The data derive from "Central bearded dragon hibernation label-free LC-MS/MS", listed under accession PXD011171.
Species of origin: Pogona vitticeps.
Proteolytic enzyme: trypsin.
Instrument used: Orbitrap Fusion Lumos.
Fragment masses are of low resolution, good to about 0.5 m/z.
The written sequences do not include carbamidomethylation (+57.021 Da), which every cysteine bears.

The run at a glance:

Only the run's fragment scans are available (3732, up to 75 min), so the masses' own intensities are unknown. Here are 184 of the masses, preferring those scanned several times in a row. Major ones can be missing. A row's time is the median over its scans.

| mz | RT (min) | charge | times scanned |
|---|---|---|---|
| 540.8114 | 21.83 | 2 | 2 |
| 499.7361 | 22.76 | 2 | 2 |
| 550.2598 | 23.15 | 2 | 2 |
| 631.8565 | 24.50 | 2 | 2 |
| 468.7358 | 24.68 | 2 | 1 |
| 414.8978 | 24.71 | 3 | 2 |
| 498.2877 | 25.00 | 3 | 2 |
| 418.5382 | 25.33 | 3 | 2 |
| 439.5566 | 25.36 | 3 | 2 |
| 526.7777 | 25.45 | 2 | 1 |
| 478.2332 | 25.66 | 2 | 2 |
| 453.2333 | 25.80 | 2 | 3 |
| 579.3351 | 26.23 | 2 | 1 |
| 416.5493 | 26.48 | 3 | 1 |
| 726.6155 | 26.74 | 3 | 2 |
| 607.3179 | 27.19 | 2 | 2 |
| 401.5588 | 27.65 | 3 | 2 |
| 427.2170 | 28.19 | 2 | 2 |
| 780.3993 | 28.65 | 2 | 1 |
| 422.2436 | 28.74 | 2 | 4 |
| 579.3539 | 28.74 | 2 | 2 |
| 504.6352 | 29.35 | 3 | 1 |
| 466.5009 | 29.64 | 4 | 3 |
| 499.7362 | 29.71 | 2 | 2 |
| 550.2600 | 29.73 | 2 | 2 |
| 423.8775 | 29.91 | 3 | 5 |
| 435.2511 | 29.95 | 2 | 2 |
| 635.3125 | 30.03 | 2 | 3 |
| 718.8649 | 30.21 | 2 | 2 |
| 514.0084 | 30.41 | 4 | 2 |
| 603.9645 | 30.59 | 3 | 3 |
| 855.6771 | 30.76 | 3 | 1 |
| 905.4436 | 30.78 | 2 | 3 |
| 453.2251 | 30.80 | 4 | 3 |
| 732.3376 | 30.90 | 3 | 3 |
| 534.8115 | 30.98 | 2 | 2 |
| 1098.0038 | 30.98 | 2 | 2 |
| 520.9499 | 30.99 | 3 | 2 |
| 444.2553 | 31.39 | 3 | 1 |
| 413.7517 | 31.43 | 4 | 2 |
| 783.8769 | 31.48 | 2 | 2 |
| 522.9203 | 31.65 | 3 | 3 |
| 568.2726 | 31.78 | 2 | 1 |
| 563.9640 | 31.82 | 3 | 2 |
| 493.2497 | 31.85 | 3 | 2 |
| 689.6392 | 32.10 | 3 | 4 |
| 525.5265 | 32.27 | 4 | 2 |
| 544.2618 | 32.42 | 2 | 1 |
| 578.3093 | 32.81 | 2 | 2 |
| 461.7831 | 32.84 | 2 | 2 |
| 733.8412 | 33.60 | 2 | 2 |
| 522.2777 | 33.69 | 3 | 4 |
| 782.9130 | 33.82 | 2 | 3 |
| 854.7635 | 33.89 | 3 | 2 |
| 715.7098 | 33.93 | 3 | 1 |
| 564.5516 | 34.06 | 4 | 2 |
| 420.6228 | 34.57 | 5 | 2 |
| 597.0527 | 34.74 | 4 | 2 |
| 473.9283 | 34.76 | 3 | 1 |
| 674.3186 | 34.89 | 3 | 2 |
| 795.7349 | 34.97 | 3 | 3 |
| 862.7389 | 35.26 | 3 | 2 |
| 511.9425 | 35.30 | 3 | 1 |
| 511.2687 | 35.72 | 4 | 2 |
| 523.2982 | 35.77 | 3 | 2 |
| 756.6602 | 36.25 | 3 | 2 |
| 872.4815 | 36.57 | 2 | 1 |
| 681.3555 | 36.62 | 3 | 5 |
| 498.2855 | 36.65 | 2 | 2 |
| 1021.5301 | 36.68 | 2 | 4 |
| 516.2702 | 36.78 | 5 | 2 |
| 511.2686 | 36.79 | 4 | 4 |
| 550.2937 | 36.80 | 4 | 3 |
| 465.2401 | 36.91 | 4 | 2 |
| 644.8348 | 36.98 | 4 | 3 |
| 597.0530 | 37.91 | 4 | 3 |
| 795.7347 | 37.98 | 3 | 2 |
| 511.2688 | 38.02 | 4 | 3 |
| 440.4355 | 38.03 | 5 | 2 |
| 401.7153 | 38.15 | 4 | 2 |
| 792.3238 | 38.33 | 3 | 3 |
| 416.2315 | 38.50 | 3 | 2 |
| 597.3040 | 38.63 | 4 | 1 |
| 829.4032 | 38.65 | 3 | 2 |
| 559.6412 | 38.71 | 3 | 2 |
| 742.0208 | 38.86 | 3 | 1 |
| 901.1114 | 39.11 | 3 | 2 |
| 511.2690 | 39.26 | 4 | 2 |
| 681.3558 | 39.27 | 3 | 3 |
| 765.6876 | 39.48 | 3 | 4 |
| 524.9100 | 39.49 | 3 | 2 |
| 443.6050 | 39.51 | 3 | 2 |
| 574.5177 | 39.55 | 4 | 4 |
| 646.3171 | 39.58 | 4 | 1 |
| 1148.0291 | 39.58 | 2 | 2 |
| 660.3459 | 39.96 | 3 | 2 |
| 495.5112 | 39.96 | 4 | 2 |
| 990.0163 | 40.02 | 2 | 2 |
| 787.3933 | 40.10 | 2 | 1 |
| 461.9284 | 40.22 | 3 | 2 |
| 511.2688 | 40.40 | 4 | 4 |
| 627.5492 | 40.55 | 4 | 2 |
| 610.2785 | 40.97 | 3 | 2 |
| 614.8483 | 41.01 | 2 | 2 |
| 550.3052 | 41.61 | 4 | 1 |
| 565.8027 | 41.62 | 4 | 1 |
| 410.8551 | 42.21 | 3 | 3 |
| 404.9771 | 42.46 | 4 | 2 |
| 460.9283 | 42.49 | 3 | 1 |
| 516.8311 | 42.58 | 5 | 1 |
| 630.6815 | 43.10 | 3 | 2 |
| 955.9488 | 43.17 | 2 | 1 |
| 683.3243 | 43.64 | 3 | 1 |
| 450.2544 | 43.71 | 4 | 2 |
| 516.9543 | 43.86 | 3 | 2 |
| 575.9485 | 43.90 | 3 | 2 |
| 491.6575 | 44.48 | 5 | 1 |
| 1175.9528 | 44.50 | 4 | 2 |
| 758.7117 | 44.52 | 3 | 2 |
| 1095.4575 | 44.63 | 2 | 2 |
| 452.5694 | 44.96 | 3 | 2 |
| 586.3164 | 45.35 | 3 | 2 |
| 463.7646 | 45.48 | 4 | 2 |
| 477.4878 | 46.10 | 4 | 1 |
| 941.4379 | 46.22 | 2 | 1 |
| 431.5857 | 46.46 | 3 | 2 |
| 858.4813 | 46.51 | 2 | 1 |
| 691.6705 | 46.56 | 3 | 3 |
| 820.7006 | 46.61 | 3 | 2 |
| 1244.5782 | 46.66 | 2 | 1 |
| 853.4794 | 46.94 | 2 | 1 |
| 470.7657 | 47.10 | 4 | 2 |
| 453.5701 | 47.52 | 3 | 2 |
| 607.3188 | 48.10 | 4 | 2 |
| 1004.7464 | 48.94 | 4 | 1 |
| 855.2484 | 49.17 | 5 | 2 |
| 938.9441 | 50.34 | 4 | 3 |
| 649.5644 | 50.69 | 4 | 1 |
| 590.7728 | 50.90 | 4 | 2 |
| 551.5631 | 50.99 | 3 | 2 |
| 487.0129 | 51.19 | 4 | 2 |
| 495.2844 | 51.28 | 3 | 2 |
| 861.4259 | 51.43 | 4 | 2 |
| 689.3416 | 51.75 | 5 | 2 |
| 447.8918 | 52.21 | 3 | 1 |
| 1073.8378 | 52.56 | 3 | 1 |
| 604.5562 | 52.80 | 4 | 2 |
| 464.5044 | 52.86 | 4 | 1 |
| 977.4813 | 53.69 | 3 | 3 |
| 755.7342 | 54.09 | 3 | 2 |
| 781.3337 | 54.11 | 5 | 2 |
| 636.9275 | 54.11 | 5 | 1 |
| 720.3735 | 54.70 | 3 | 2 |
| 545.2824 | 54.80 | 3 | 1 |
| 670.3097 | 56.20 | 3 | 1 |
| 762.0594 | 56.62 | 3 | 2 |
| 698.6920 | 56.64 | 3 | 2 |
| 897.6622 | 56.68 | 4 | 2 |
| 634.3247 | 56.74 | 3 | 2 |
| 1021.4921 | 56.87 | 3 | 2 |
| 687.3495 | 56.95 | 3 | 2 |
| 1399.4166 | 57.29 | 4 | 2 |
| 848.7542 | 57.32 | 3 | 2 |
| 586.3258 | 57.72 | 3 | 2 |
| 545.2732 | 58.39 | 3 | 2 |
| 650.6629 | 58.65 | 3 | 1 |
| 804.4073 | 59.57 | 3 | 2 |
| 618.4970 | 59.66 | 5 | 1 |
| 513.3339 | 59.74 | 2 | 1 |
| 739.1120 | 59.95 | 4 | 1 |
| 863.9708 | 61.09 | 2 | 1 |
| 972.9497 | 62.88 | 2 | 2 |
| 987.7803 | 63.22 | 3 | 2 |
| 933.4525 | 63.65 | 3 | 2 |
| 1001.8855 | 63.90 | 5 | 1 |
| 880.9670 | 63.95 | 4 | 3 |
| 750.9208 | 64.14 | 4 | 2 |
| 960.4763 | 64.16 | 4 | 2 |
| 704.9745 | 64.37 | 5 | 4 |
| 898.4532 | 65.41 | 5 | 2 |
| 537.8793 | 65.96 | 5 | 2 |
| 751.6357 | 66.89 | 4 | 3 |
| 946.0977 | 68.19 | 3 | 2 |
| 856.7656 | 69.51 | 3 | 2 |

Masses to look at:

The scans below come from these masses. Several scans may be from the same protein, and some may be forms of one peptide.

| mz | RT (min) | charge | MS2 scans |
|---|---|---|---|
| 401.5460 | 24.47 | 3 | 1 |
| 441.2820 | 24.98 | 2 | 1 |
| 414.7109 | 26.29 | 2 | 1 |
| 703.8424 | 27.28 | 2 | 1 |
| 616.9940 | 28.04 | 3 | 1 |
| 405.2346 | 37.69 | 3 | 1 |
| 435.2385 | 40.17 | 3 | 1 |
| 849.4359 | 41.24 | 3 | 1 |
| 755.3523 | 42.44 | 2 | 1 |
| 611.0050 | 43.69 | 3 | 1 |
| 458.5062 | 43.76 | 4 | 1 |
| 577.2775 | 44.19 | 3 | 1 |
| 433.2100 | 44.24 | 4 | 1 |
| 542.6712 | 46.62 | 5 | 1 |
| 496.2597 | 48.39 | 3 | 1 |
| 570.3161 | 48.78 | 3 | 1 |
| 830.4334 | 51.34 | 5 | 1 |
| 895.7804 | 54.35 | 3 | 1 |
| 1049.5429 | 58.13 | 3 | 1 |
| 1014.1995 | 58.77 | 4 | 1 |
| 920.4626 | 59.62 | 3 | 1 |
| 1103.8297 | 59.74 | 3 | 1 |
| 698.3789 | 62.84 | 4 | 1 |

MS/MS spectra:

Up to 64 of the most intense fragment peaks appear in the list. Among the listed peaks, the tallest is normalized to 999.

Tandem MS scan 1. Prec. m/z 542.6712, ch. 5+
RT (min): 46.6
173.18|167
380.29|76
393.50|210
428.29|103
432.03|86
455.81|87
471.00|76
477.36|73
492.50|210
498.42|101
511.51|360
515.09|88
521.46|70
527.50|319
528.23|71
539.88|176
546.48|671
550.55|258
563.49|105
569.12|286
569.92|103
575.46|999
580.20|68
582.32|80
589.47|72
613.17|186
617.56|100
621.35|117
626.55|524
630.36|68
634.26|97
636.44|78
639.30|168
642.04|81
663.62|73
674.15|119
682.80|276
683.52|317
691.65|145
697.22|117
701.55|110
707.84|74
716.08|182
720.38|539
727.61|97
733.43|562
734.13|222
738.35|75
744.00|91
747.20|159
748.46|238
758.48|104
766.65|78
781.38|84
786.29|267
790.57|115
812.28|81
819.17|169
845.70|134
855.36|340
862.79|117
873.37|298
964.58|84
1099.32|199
Best hit: DLHESGFSLSGSQIDDHVPKRASAR
Assignment confidence: 99%
From: Dihydropyrimidinase-related protein 5 isoform X1 (DPYSL5, A0ABM5F8S4)
Ions assigned:
575.46,y16 3+
546.48,y15 3+
626.55,y11 2+
511.51,y9 2+
855.36,b8-H2O
527.50,y14 3+
873.37,b8
682.80,y12 2+
786.29,b7
393.50,y7 2+ or b7 2+
613.17,y17 3+
819.17,y15 2+
639.30,b6
747.20,y13 2+
862.79,y16 2+
621.35,b6-H2O
790.57,y14 2+
498.42,y13 3+
455.81,y12 3+
582.32,b5
477.36,b4-H2O

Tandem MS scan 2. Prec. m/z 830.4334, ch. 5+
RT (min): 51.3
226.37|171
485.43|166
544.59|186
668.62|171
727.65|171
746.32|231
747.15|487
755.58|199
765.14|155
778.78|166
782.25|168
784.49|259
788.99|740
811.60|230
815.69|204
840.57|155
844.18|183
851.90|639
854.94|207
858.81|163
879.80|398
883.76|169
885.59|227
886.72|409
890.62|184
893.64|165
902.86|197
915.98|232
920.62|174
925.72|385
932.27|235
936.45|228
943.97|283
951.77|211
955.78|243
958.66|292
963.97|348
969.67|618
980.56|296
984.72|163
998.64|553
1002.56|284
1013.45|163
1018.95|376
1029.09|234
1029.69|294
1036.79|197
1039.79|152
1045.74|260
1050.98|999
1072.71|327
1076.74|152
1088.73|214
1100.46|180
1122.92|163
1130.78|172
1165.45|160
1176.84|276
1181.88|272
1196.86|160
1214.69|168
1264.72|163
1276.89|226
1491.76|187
Best hit: none found

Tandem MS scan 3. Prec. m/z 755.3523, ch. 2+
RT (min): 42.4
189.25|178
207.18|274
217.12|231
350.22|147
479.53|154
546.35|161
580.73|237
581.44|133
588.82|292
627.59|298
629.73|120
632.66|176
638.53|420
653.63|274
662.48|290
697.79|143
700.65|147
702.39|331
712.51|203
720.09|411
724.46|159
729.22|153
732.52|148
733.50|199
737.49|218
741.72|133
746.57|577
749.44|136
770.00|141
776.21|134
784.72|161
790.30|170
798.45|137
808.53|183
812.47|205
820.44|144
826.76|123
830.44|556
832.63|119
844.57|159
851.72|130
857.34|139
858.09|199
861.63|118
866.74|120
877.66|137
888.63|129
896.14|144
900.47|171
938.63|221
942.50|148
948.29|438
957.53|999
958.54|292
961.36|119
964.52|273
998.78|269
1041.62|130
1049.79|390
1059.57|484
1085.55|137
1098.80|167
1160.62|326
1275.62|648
Best hit: AYDTTKQRPDEW
Assignment confidence: 99%
From: Phospholipid-transporting ATPase (ATP8A1, A0A6J0SZS7)
Ions assigned:
1275.62,y10
746.57,p-H2O 2+
830.44,y6
1059.57,y8
638.53,y10 2+
720.09,y11 2+
702.39,y5
1160.62,y9
958.54,y7
207.18,a2
964.52,b8
217.12,b2-H2O
808.53,b7
546.35,y4
350.22,b3

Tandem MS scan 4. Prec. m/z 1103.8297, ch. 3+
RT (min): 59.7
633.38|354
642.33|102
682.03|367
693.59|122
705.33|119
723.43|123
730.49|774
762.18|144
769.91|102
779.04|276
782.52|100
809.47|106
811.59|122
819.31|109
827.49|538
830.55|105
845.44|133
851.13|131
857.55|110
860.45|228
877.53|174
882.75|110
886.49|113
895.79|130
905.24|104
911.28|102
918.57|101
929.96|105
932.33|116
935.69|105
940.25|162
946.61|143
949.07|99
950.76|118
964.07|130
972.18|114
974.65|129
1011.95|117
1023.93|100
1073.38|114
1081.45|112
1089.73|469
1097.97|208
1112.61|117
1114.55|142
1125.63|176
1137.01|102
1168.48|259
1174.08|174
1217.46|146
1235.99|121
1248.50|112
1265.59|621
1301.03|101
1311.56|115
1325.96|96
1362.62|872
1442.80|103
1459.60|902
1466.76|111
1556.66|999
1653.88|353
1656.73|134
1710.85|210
Best hit: GALNMGDAFSPAPAGNQGPPPPPPMMGMNMNSR
Assignment confidence: 90%
From: Paraspeckle component 1 (PSPC1, A0A6J0UC87)
Ions assigned:
1556.66,y14
1459.60,y13
1362.62,y12
730.49,b8 or y13 2+
1265.59,y11
827.49,y15 2+
1089.73,y21 2+
682.03,y12 2+
633.38,y11 2+
1653.88,y15
779.04,y14 2+
1168.48,y10
860.45,b9-NH3
1710.85,y16
1097.97,p-H2O 3+
877.53,b9 or b19 2+
940.25,y8
1217.46,y24 2+
1114.55,b12-H2O
1656.73,b18
974.65,b21 2+
1248.50,y11-NH3
809.47,y7
642.33,b7-NH3

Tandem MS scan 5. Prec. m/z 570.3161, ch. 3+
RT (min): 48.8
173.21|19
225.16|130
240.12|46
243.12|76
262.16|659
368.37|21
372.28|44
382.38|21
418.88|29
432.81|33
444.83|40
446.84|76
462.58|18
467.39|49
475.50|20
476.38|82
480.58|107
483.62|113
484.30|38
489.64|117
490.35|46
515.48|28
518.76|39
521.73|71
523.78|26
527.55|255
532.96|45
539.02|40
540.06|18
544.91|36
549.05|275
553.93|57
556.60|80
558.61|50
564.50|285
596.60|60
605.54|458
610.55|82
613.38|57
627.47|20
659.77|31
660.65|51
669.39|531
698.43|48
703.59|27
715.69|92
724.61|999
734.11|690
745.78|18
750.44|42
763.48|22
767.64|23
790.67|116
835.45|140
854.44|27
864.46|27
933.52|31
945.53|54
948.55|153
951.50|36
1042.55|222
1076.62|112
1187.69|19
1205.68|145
Best hit: [+42.0106]-SIEKIHAREILDSR
Assignment confidence: 99%
From: Alpha-enolase (ENO2, A0A6J0UNW7)
Ions assigned:
724.61,b12 2+
734.11,y12 2+
262.16,y2
669.39,y11 2+
605.54,y10 2+
564.50,p-H2O 3+
549.05,y9 2+
527.55,y13 3+
225.16,b2-H2O
489.64,b8 2+ or y12 3+
790.67,y13 2+
483.62,b12 3+ or y12-H2O 3+
480.58,y8 2+ or b8-H2O 2+
715.69,b12-H2O 2+
610.55,b10 2+
243.12,b2
553.93,b9 2+
613.38,b5
490.35,y4
372.28,b3
750.44,b6
444.83,y7 2+

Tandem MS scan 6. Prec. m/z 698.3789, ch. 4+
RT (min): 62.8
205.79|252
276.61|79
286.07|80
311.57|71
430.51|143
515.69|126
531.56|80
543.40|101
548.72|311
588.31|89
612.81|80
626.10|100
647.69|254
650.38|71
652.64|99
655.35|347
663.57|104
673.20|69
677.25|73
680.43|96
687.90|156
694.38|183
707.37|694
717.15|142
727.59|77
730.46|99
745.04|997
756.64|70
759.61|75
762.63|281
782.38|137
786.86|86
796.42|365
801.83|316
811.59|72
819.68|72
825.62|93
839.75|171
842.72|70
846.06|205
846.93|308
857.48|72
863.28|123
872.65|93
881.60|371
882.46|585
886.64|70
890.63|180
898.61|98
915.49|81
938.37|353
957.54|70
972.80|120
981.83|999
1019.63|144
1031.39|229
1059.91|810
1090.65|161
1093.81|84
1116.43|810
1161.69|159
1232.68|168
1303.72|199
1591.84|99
Best hit: FGANGILGVSLAVCKAAAAEKDVPLYR
Assignment confidence: 99%
From: Alpha-enolase (ENO2, A0A6J0UNW7)
Ions assigned:
981.83,y18 2+
1059.91,y20 2+
1116.43,y21 2+
881.60,y16 2+
796.42,y14 2+
938.37,y17 2+
548.72,y4
762.63,y6
647.69,y5
1031.39,y19 2+
846.06,y15 2+
1303.72,y12
890.63,y7
1232.68,y11
1090.65,y9
1161.69,y10
687.90,y19 3+
1019.63,y8
782.38,y22 3+
863.28,y25 3+
972.80,y18-H2O 2+
543.40,b6-NH3
626.10,y17 3+
730.46,b8
1591.84,y14
652.64,y12 2+
898.61,b10-H2O
680.43,b14 2+
872.65,y7-H2O or y16-H2O 2+
588.31,y16 3+
531.56,y14 3+ or y4-NH3
677.25,b21 3+
811.59,b9-H2O
886.64,b19 2+

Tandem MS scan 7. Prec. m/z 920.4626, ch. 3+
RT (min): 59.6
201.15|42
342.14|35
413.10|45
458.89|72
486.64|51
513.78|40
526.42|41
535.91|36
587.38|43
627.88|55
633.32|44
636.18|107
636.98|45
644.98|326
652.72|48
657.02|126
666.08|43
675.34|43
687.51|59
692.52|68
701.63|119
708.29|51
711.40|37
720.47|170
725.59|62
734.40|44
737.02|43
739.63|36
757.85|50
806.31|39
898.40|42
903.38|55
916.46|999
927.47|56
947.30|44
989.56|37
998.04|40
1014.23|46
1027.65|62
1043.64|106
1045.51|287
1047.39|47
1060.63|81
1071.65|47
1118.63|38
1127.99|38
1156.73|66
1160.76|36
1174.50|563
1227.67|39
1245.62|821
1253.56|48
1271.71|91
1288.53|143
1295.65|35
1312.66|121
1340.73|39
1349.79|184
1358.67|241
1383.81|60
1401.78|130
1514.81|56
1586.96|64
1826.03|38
Best hit: QKEVNENFAIDLIAEEPVSEVETR
Assignment confidence: 90%
From: NADH dehydrogenase [ubiquinone] iron-sulfur protein 6, mitochondrial (NDUFS6, A0A6J0TWA4)
Ions assigned:
916.46,y8
1245.62,y11
1174.50,y10
644.98,b11 2+
1045.51,y9
1358.67,y12
720.47,y6
1288.53,b11
1401.78,b12
701.63,b12 2+
1043.64,b9-NH3
1271.71,b11-NH3
1060.63,b9
458.89,y8 2+
692.52,b12-H2O 2+
1586.96,y14
1027.65,y9-H2O
1514.81,b13
757.85,b13 2+
633.32,y5
587.38,b10 2+
898.40,y8-H2O
1340.73,y12-H2O
1227.67,y11-H2O
711.40,b6-NH3
989.56,b8

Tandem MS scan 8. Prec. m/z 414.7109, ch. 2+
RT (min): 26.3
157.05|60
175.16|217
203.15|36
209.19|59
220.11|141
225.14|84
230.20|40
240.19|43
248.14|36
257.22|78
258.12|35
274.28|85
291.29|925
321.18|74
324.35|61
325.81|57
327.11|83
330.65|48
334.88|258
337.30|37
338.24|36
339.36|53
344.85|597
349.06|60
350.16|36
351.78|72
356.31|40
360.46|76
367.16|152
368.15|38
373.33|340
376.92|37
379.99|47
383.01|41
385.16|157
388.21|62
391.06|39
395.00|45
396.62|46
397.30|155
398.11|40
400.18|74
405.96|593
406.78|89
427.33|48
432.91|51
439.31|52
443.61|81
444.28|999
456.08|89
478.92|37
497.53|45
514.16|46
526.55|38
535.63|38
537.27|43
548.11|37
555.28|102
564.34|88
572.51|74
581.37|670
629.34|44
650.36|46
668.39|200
Best hit: CSHAVVR
Assignment confidence: 99%
From: N(G),N(G)-dimethylarginine dimethylaminohydrolase 1 isoform X1 (DDAH1, A0A6J0TUL7)
Ions assigned:
444.28,y4
291.29,y5 2+
581.37,y5
405.96,p-H2O 2+
373.33,y3
334.88,y6 2+
175.16,y1
668.39,y6
385.16,b3
367.16,b3-H2O
220.11,a2
555.28,b5
456.08,b4
564.34,y5-NH3
274.28,y2
257.22,y2-NH3
427.33,y4-NH3
650.36,y6-H2O
537.27,b5-H2O
368.15,b3-H2O M+1
248.14,b2

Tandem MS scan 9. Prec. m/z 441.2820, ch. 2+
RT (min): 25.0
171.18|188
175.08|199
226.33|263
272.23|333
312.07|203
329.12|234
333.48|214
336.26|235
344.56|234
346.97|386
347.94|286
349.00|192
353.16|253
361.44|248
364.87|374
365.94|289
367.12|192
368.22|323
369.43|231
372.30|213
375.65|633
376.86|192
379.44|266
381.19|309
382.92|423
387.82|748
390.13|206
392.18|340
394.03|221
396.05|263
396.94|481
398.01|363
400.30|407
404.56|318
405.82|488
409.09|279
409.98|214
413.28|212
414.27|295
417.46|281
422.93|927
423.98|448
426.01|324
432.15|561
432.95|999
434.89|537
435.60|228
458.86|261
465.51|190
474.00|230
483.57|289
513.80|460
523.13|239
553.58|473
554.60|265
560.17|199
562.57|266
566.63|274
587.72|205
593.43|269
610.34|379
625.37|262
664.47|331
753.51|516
Best hit: ASLPIKPR
Assignment confidence: 98%
From: Ras association domain-containing protein 7 isoform X1 (RASSF7, A0A6J0SXJ9)
Ions assigned:
432.15,p-H2O 2+
405.82,y7 2+
400.30,y3
610.34,y5 or b6
272.23,y2 or b3
593.43,b6-NH3 or y5-NH3
175.08,y1

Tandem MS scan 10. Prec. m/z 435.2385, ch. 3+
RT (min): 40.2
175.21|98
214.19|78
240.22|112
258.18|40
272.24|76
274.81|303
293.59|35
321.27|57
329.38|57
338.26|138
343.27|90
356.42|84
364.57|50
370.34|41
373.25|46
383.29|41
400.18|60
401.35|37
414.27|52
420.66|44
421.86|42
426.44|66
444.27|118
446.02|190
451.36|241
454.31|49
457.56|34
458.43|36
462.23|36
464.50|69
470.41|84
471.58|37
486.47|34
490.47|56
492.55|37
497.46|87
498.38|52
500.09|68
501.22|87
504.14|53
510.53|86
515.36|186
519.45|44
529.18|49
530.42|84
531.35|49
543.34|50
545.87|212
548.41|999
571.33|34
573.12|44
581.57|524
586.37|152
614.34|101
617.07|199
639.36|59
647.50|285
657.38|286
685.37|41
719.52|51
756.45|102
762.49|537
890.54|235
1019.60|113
Against scan 6, the neutral mass is about 1486.79 Da lighter. Shared peaks include scan 6's y4, y5, y6, y7 and y8.
Best hit: AAAAEKDVPLYR
Assignment confidence: 99%
From: Alpha-enolase (ENO2, A0A6J0UNW7)
Ions assigned:
548.41,y4
762.49,y6
581.57,y10 2+
274.81,y4 2+
657.38,b7
647.50,y5
451.36,y3
890.54,y7
545.87,y9 2+
617.07,y11 2+
446.02,y7 2+
338.26,y2
1019.60,y8
756.45,b8
175.21,y1
510.53,y8 2+
530.42,y4-H2O
214.19,b3
639.36,b7-H2O
321.27,y2-NH3
329.38,b7 2+
414.27,b5

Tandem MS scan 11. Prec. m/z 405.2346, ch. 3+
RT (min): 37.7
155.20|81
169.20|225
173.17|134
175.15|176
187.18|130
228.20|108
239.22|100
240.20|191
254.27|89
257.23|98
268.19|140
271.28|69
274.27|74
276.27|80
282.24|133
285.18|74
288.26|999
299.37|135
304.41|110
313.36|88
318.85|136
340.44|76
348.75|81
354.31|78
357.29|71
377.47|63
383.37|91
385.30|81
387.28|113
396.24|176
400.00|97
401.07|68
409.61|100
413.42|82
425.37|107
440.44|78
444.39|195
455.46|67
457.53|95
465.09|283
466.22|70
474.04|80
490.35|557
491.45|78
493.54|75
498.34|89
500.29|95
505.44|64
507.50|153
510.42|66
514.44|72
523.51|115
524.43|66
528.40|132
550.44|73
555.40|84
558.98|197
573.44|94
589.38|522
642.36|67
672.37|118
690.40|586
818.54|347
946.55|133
Best hit: PAVQKTVSDLR
Assignment confidence: 99%
From: Phospholipid-transporting ATPase (ATP8A1, A0A6J0SZS7)
Ions assigned:
288.26,y2
690.40,y6
490.35,y4
589.38,y5
818.54,y7
169.20,b2
558.98,y10 2+
240.20,a3
175.15,y1
396.24,b4
268.19,b3
946.55,y8
672.37,y6-H2O
523.51,y9 2+
304.41,b6-H2O 2+
313.36,b6 2+
385.30,y3-H2O
474.04,y8 2+
491.45,y4 M+1
514.44,y9-H2O 2+
271.28,y2-NH3

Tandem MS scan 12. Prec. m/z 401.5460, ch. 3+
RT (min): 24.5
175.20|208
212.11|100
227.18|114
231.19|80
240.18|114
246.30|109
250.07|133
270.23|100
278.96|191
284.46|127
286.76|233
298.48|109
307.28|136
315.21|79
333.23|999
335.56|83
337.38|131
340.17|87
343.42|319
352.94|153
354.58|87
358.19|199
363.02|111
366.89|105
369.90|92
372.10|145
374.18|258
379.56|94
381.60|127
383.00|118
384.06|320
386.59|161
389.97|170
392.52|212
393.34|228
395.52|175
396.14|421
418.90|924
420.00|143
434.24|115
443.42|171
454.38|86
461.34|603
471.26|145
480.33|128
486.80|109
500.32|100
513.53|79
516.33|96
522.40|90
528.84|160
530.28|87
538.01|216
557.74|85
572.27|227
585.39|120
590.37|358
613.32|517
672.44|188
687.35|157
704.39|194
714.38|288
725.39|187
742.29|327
Best hit: SRGTPNEKSAR
Assignment confidence: 99%
From: Enhancer of mRNA-decapping protein 3 (EDC3, A0A6J0UH48)
Ions assigned:
333.23,y3
461.34,y4
613.32,b6
590.37,y5
742.29,b7
175.20,y1
704.39,y6
352.94,y6 2+
307.28,b6 2+
480.33,y9 2+
227.18,b2-NH3
246.30,y2
315.21,y3-H2O

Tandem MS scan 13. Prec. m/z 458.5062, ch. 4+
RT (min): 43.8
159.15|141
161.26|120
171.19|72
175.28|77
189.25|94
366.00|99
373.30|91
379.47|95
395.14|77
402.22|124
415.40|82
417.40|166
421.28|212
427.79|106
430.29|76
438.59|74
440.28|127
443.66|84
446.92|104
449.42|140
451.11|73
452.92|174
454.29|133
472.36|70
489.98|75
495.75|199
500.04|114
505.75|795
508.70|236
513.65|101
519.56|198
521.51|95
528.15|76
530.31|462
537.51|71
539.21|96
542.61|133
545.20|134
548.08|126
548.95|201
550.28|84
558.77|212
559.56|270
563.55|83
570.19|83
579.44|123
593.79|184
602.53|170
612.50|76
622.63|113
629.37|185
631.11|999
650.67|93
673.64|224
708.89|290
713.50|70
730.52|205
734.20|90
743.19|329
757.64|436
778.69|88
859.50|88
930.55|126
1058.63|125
Best hit: STSAANLKQAETVINKR
Assignment confidence: 99%
From: MAP7 domain-containing protein 3 isoform X1 (MAP7D3, A0ABM5EVY4)
Ions assigned:
530.31,y4
743.19,y13 2+
730.52,y6
519.56,y14 3+
629.37,y5
593.79,y10 2+
417.40,y3
454.29,p-H2O 4+
930.55,y8
1058.63,y9
366.00,y6 2+
189.25,b2
650.67,y11 2+
859.50,y7
778.69,y14 2+
175.28,y1
430.29,y7 2+
612.50,y5-NH3
451.11,b9 2+
171.19,b2-H2O
713.50,y6-NH3

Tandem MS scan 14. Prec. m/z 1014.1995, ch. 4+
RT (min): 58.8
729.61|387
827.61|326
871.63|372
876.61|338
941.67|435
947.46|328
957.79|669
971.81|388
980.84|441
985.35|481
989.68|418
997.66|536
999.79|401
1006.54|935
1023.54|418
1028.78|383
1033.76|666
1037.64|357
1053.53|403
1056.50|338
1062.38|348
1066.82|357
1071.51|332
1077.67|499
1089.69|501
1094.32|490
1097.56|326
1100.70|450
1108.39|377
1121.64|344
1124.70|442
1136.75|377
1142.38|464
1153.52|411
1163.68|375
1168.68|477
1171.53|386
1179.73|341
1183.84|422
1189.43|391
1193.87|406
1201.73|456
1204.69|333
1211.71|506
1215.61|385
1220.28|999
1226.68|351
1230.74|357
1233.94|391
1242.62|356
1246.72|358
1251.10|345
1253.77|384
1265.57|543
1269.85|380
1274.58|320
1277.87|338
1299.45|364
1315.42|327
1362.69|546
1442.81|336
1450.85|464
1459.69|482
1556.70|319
Compared with scan 4, this peptide measures about 744.30 Da heavier. Shared peaks include scan 4's y10, y11, y12, y13, y14 and y21 2+.
Best hit: MGDMGPRGALNMGDAFSPAPAGNQGPPPPPPMMGMNMNSR
Assignment confidence: 90%
From: Paraspeckle component 1 (PSPC1, A0A6J0UC87)
Ions assigned:
1362.69,y12
1265.57,y11
1089.69,y21 2+
1459.69,y13
1168.68,y10
1100.70,b11
1071.51,y9
1556.70,y14

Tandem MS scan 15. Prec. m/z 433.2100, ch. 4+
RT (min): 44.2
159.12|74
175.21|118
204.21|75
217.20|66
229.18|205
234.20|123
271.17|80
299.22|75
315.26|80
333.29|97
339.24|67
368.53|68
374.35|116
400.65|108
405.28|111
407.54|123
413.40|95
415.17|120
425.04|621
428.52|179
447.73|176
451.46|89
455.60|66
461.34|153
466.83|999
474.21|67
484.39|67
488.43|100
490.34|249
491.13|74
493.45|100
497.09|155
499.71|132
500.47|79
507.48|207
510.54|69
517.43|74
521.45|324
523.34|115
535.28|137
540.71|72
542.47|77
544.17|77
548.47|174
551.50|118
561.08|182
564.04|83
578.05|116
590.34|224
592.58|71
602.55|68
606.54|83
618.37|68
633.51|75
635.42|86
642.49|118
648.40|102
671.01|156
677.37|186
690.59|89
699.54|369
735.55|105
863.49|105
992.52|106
Best hit: NFAGGYKEWSEKEGK
Assignment confidence: 99%
From: Thiosulfate:glutathione sulfurtransferase (TSTD1, A0ABM5F3E9)
Ions assigned:
466.83,y12 3+ or b12 3+
425.04,b8-H2O 2+
699.54,y12 2+ or b12 2+
590.34,y5
677.37,y6
561.08,y9 2+
447.73,y11 3+
671.01,y11 2+
497.09,y8 2+
461.34,y4
234.20,a2
642.49,y10 2+
374.35,y9 3+
992.52,y8
863.49,y7
333.29,y3 or b3
690.59,b12-H2O 2+ or y12-H2O 2+
635.42,b11 2+
315.26,b3-H2O or y3-H2O
204.21,y2
633.51,y10-H2O 2+
159.12,imm W
339.24,y6 2+

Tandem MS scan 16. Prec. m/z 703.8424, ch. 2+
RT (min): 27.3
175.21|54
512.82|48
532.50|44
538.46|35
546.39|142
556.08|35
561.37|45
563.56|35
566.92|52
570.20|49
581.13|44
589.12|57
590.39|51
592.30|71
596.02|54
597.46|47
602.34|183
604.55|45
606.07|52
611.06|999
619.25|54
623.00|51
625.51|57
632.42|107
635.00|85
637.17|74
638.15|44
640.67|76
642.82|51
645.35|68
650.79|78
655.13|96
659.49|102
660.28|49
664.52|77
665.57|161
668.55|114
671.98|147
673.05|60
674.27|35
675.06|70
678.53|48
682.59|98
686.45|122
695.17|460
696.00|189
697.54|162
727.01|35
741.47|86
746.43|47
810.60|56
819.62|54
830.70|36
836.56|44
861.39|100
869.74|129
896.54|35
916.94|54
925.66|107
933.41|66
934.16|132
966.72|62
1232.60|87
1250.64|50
Best hit: ADGYNQPDSKRR
Assignment confidence: 98%
From: Heterogeneous nuclear ribonucleoprotein R isoform X2 (HNRNPR, A0A6J0V3S8)
Ions assigned:
611.06,y10 2+
695.17,p-H2O 2+
546.39,y4
668.55,y11 2+
632.42,b6-NH3
659.49,y11-H2O 2+
861.39,b8
1232.60,b11
741.47,y6-NH3
175.21,y1
746.43,b7

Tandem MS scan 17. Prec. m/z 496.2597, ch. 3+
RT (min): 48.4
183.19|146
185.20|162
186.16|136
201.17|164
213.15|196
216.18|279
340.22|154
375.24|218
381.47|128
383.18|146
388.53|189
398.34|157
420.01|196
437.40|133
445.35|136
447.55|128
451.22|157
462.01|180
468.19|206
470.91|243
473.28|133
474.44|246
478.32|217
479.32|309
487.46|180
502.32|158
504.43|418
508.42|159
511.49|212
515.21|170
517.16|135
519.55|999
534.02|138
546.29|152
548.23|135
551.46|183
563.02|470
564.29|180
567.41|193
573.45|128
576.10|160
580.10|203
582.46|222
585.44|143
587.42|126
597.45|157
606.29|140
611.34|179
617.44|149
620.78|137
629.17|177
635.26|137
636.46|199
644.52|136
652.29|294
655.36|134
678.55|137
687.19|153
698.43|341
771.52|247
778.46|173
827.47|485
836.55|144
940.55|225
Best hit: SQFSPLESHVISR
Assignment confidence: 99%
From: MAP7 domain-containing protein 3 isoform X1 (MAP7D3, A0ABM5EVY4)
Ions assigned:
519.55,y9 2+
827.47,y7
563.02,y10 2+
698.43,y6
216.18,b2
474.44,y4
470.91,y8 2+
940.55,y8
375.24,y3
636.46,y11 2+
611.34,y5

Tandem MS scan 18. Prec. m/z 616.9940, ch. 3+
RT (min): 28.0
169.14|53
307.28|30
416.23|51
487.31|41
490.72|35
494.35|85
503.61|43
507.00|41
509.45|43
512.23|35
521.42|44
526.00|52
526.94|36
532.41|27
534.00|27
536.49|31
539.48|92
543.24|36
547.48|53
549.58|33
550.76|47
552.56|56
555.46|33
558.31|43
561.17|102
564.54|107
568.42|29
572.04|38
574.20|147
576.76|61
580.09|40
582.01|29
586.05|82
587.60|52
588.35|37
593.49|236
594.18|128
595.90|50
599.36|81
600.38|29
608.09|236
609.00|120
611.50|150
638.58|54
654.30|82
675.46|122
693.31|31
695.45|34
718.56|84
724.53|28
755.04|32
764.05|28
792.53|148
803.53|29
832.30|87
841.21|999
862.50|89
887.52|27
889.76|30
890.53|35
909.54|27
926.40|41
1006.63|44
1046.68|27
Best hit: APPPARGGSAPSKTSAPSGR
Assignment confidence: 99%
From: Microtubule-associated protein 1S (MAP1S, A0ABM5ELQ9)
Ions assigned:
841.21,y18 2+
792.53,y17 2+
574.20,y6
675.46,y7
564.54,y12-H2O 2+
561.17,y18 3+
862.50,b10
494.35,y10 2+
638.58,b14 2+
169.14,b2
487.31,y5
890.53,y9
803.53,y8
1046.68,b12

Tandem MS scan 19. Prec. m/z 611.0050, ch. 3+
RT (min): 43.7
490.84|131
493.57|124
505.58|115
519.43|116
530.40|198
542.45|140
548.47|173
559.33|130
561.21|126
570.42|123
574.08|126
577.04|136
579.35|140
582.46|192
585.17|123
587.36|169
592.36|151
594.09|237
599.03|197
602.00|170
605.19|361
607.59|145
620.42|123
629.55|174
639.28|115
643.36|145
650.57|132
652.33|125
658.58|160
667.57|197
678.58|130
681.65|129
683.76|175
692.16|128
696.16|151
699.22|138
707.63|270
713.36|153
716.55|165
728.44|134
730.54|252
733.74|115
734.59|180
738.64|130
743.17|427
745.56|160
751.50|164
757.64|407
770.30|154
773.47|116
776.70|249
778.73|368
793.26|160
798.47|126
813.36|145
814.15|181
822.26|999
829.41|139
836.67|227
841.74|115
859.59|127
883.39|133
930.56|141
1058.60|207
Same neutral mass as scan 13, at another charge and at about the same time. The peaks in common include scan 13's y6, y7, y8, y9, y10 2+, y11 2+, y13 2+ and y14 2+.
Best hit: STSAANLKQAETVINKR
Assignment confidence: 99%
From: MAP7 domain-containing protein 3 isoform X1 (MAP7D3, A0ABM5EVY4)
Ions assigned:
822.26,y15 2+
743.17,y13 2+
778.73,y14 2+
605.19,p-H2O 3+
707.63,y12 2+
730.54,y6
594.09,y10 2+
1058.60,y9
530.40,y4
629.55,y5
602.00,b12 2+
930.56,y8
650.57,y11 2+
859.59,y7
773.47,b8

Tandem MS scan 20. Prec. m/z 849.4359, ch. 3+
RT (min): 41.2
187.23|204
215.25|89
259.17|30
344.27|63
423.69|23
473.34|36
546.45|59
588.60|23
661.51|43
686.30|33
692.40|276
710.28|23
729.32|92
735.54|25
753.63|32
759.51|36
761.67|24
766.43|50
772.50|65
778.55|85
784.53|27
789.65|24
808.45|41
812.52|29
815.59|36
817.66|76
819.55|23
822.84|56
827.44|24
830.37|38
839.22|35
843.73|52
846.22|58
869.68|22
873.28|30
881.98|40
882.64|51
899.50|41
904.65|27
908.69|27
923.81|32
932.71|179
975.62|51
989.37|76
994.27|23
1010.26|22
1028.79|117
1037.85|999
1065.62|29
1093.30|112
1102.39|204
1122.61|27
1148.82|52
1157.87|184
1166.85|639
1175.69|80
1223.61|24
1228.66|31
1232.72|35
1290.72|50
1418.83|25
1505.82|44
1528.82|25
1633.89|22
Best hit: no reliable match

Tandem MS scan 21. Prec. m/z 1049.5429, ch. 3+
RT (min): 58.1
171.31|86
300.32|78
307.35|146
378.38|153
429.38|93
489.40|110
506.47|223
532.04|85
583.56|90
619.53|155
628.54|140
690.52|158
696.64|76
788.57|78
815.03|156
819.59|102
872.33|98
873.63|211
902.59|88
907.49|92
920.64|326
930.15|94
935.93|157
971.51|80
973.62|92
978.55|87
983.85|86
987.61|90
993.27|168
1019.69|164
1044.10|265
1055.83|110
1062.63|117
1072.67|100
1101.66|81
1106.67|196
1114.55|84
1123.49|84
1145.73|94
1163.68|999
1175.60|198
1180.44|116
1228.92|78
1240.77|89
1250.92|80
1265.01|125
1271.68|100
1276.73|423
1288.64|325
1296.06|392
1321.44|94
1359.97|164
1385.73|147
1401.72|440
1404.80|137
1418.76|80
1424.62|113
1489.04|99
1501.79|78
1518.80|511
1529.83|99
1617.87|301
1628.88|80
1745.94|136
Best hit: AVEEKACNCLLLKVNQIGSVTEAIQACK
Assignment confidence: 99%
From: Alpha-enolase (ENO2, A0A6J0UNW7)
Ions assigned:
1163.68,y11
1518.80,y14
1401.72,b12
1276.73,y12
1296.06,y23 2+
920.64,y8
1288.64,b11
1617.87,y15
506.47,y4
873.63,y16 2+
1175.60,b10
1106.67,y10
1019.69,y9
1359.97,y24 2+
690.52,y6
935.93,b16 2+
815.03,b14 2+
619.53,y5
378.38,y3
307.35,y2
628.54,b6
1404.80,y13
1745.94,y16
1265.01,b23 2+
1062.63,b9
1180.44,y21 2+
1424.62,y25 2+
489.40,y4-NH3
1055.83,b19-H2O 2+
819.59,y7
1271.68,b11-NH3
1489.04,y26 2+
1529.83,b13
872.33,b15 2+
1321.44,b24 2+
930.15,y17 2+
1145.73,y11-H2O
429.38,b4
902.59,b8 or y8-H2O
171.31,b2
983.85,b17-H2O 2+
532.04,b9 2+
1123.49,y20 2+
1628.88,b14
788.57,b7
300.32,b3

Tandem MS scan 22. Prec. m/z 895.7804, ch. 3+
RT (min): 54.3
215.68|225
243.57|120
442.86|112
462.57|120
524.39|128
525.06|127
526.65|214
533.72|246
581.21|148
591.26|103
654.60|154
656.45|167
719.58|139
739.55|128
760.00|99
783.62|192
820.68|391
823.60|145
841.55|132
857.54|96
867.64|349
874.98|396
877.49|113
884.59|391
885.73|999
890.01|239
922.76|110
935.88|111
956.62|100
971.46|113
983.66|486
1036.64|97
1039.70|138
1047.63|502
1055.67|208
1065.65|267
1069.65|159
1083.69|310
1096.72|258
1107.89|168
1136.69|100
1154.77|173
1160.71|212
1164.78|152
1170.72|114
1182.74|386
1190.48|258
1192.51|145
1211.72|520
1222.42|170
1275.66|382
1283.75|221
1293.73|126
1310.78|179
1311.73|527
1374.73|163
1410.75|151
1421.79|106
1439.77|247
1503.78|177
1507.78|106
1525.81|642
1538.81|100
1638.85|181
Best hit: EILDSRGNPTVEVDLYTEKGM[+15.9949]FR
Assignment confidence: 99%
From: Alpha-enolase (ENO2, A0A6J0UNW7)
Ions assigned:
885.73,b8
1525.81,b14
1311.73,b12
1047.63,y8
884.59,y7
1182.74,b11 or b21 2+
1275.66,y10
867.64,b8-H2O or y7-NH3
1083.69,b10
1065.65,b10-H2O
890.01,p-H2O 3+
1160.71,y9
1055.67,a10 or y18-H2O 2+
783.62,y6
1638.85,b15
1503.78,y12
1222.42,y21 2+
656.45,b12 2+
1374.73,y11
654.60,y5
1164.78,b11-H2O
1410.75,b13
581.21,y9 2+
524.39,y8 2+
1293.73,b12-H2O
442.86,y7 2+
1507.78,b14-H2O
857.54,a8

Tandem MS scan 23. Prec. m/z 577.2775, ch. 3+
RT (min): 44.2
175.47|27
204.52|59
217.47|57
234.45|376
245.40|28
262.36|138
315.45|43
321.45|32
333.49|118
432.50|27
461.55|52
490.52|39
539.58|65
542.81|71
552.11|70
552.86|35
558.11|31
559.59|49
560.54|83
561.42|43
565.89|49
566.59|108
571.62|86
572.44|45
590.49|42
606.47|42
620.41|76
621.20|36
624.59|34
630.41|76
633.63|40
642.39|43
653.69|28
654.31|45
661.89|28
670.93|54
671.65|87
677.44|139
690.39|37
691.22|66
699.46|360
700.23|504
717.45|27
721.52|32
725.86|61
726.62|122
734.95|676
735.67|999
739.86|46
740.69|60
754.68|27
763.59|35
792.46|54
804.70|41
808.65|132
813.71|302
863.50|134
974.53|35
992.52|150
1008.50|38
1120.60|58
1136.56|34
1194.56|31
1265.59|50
Same neutral mass as scan 15, in a different charge state and at about the same time. The peaks in common include scan 15's y4, y5, y6, y7, y8, y10 2+ and y11 2+.
Best hit: NFAGGYKEWSEKEGK
Assignment confidence: 99%
From: Thiosulfate:glutathione sulfurtransferase (TSTD1, A0ABM5F3E9)
Ions assigned:
734.95,y13 2+
234.45,a2
699.46,y12 2+ or b12 2+
992.52,y8
677.44,y6
262.36,b2
863.50,y7
808.65,y14 2+
333.49,y3 or b3
571.62,p-H2O 3+
1120.60,y9
670.93,y11 2+
792.46,b14 2+
461.55,y4
642.39,y10 2+
590.49,y5
432.50,y7 2+

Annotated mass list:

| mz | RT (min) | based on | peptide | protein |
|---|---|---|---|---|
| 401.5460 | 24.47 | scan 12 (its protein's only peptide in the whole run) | SRGTPNEKSAR | EDC3 (rests on one peptide) |
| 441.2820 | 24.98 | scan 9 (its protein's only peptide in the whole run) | ASLPIKPR | RASSF7 (rests on one peptide) |
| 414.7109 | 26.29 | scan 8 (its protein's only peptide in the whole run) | CSHAVVR | DDAH1 (rests on one peptide) |
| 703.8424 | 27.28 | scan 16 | ADGYNQPDSKRR | HNRNPR |
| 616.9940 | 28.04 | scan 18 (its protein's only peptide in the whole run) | APPPARGGSAPSKTSAPSGR | MAP1S (rests on one peptide) |
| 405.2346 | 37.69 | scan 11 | PAVQKTVSDLR | ATP8A1 |
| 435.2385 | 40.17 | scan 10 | AAAAEKDVPLYR | ENO2 |
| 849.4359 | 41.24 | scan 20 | unknown | - |
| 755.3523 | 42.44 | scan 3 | AYDTTKQRPDEW | ATP8A1 |
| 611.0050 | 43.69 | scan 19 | STSAANLKQAETVINKR | MAP7D3 |
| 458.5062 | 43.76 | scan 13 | STSAANLKQAETVINKR | MAP7D3 |
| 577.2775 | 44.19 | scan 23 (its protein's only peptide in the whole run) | NFAGGYKEWSEKEGK | TSTD1 (rests on one peptide) |
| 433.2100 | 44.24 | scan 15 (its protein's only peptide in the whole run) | NFAGGYKEWSEKEGK | TSTD1 (rests on one peptide) |
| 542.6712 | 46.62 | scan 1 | DLHESGFSLSGSQIDDHVPKRASAR | DPYSL5 |
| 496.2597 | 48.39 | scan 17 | SQFSPLESHVISR | MAP7D3 |
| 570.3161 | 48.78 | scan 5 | [+42.0106]-SIEKIHAREILDSR | ENO2 |
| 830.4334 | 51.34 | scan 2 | unknown | - |
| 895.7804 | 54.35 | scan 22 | EILDSRGNPTVEVDLYTEKGM[+15.9949]FR | ENO2 |
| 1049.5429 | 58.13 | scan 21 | AVEEKACNCLLLKVNQIGSVTEAIQACK | ENO2 |
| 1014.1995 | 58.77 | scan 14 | MGDMGPRGALNMGDAFSPAPAGNQGPPPPPPMMGMNMNSR | PSPC1 |
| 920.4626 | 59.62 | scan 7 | QKEVNENFAIDLIAEEPVSEVETR | NDUFS6 |
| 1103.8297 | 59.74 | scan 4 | GALNMGDAFSPAPAGNQGPPPPPPMMGMNMNSR | PSPC1 |
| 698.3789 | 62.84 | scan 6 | FGANGILGVSLAVCKAAAAEKDVPLYR | ENO2 |

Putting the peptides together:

- Scans 3 and 11: 2 peptides of Phospholipid-transporting ATPase (ATP8A1, A0A6J0SZS7). These scans cover residues 2-12 and 1153-1164 of its 1164 residues.
- Scans 4 and 14: 2 peptides of Paraspeckle component 1 (PSPC1, A0A6J0UC87). These scans cover residues 391-430 of its 524 residues.
- Scans 5, 6, 10, 21 and 22: 5 peptides of Alpha-enolase (ENO2, A0A6J0UNW7). These scans cover residues 2-32, 106-132 and 331-358 of its 434 residues.
- Scans 13, 17 and 19: 2 peptides of MAP7 domain-containing protein 3 isoform X1 (MAP7D3, A0ABM5EVY4). These scans cover residues 188-204 and 287-299 of its 848 residues.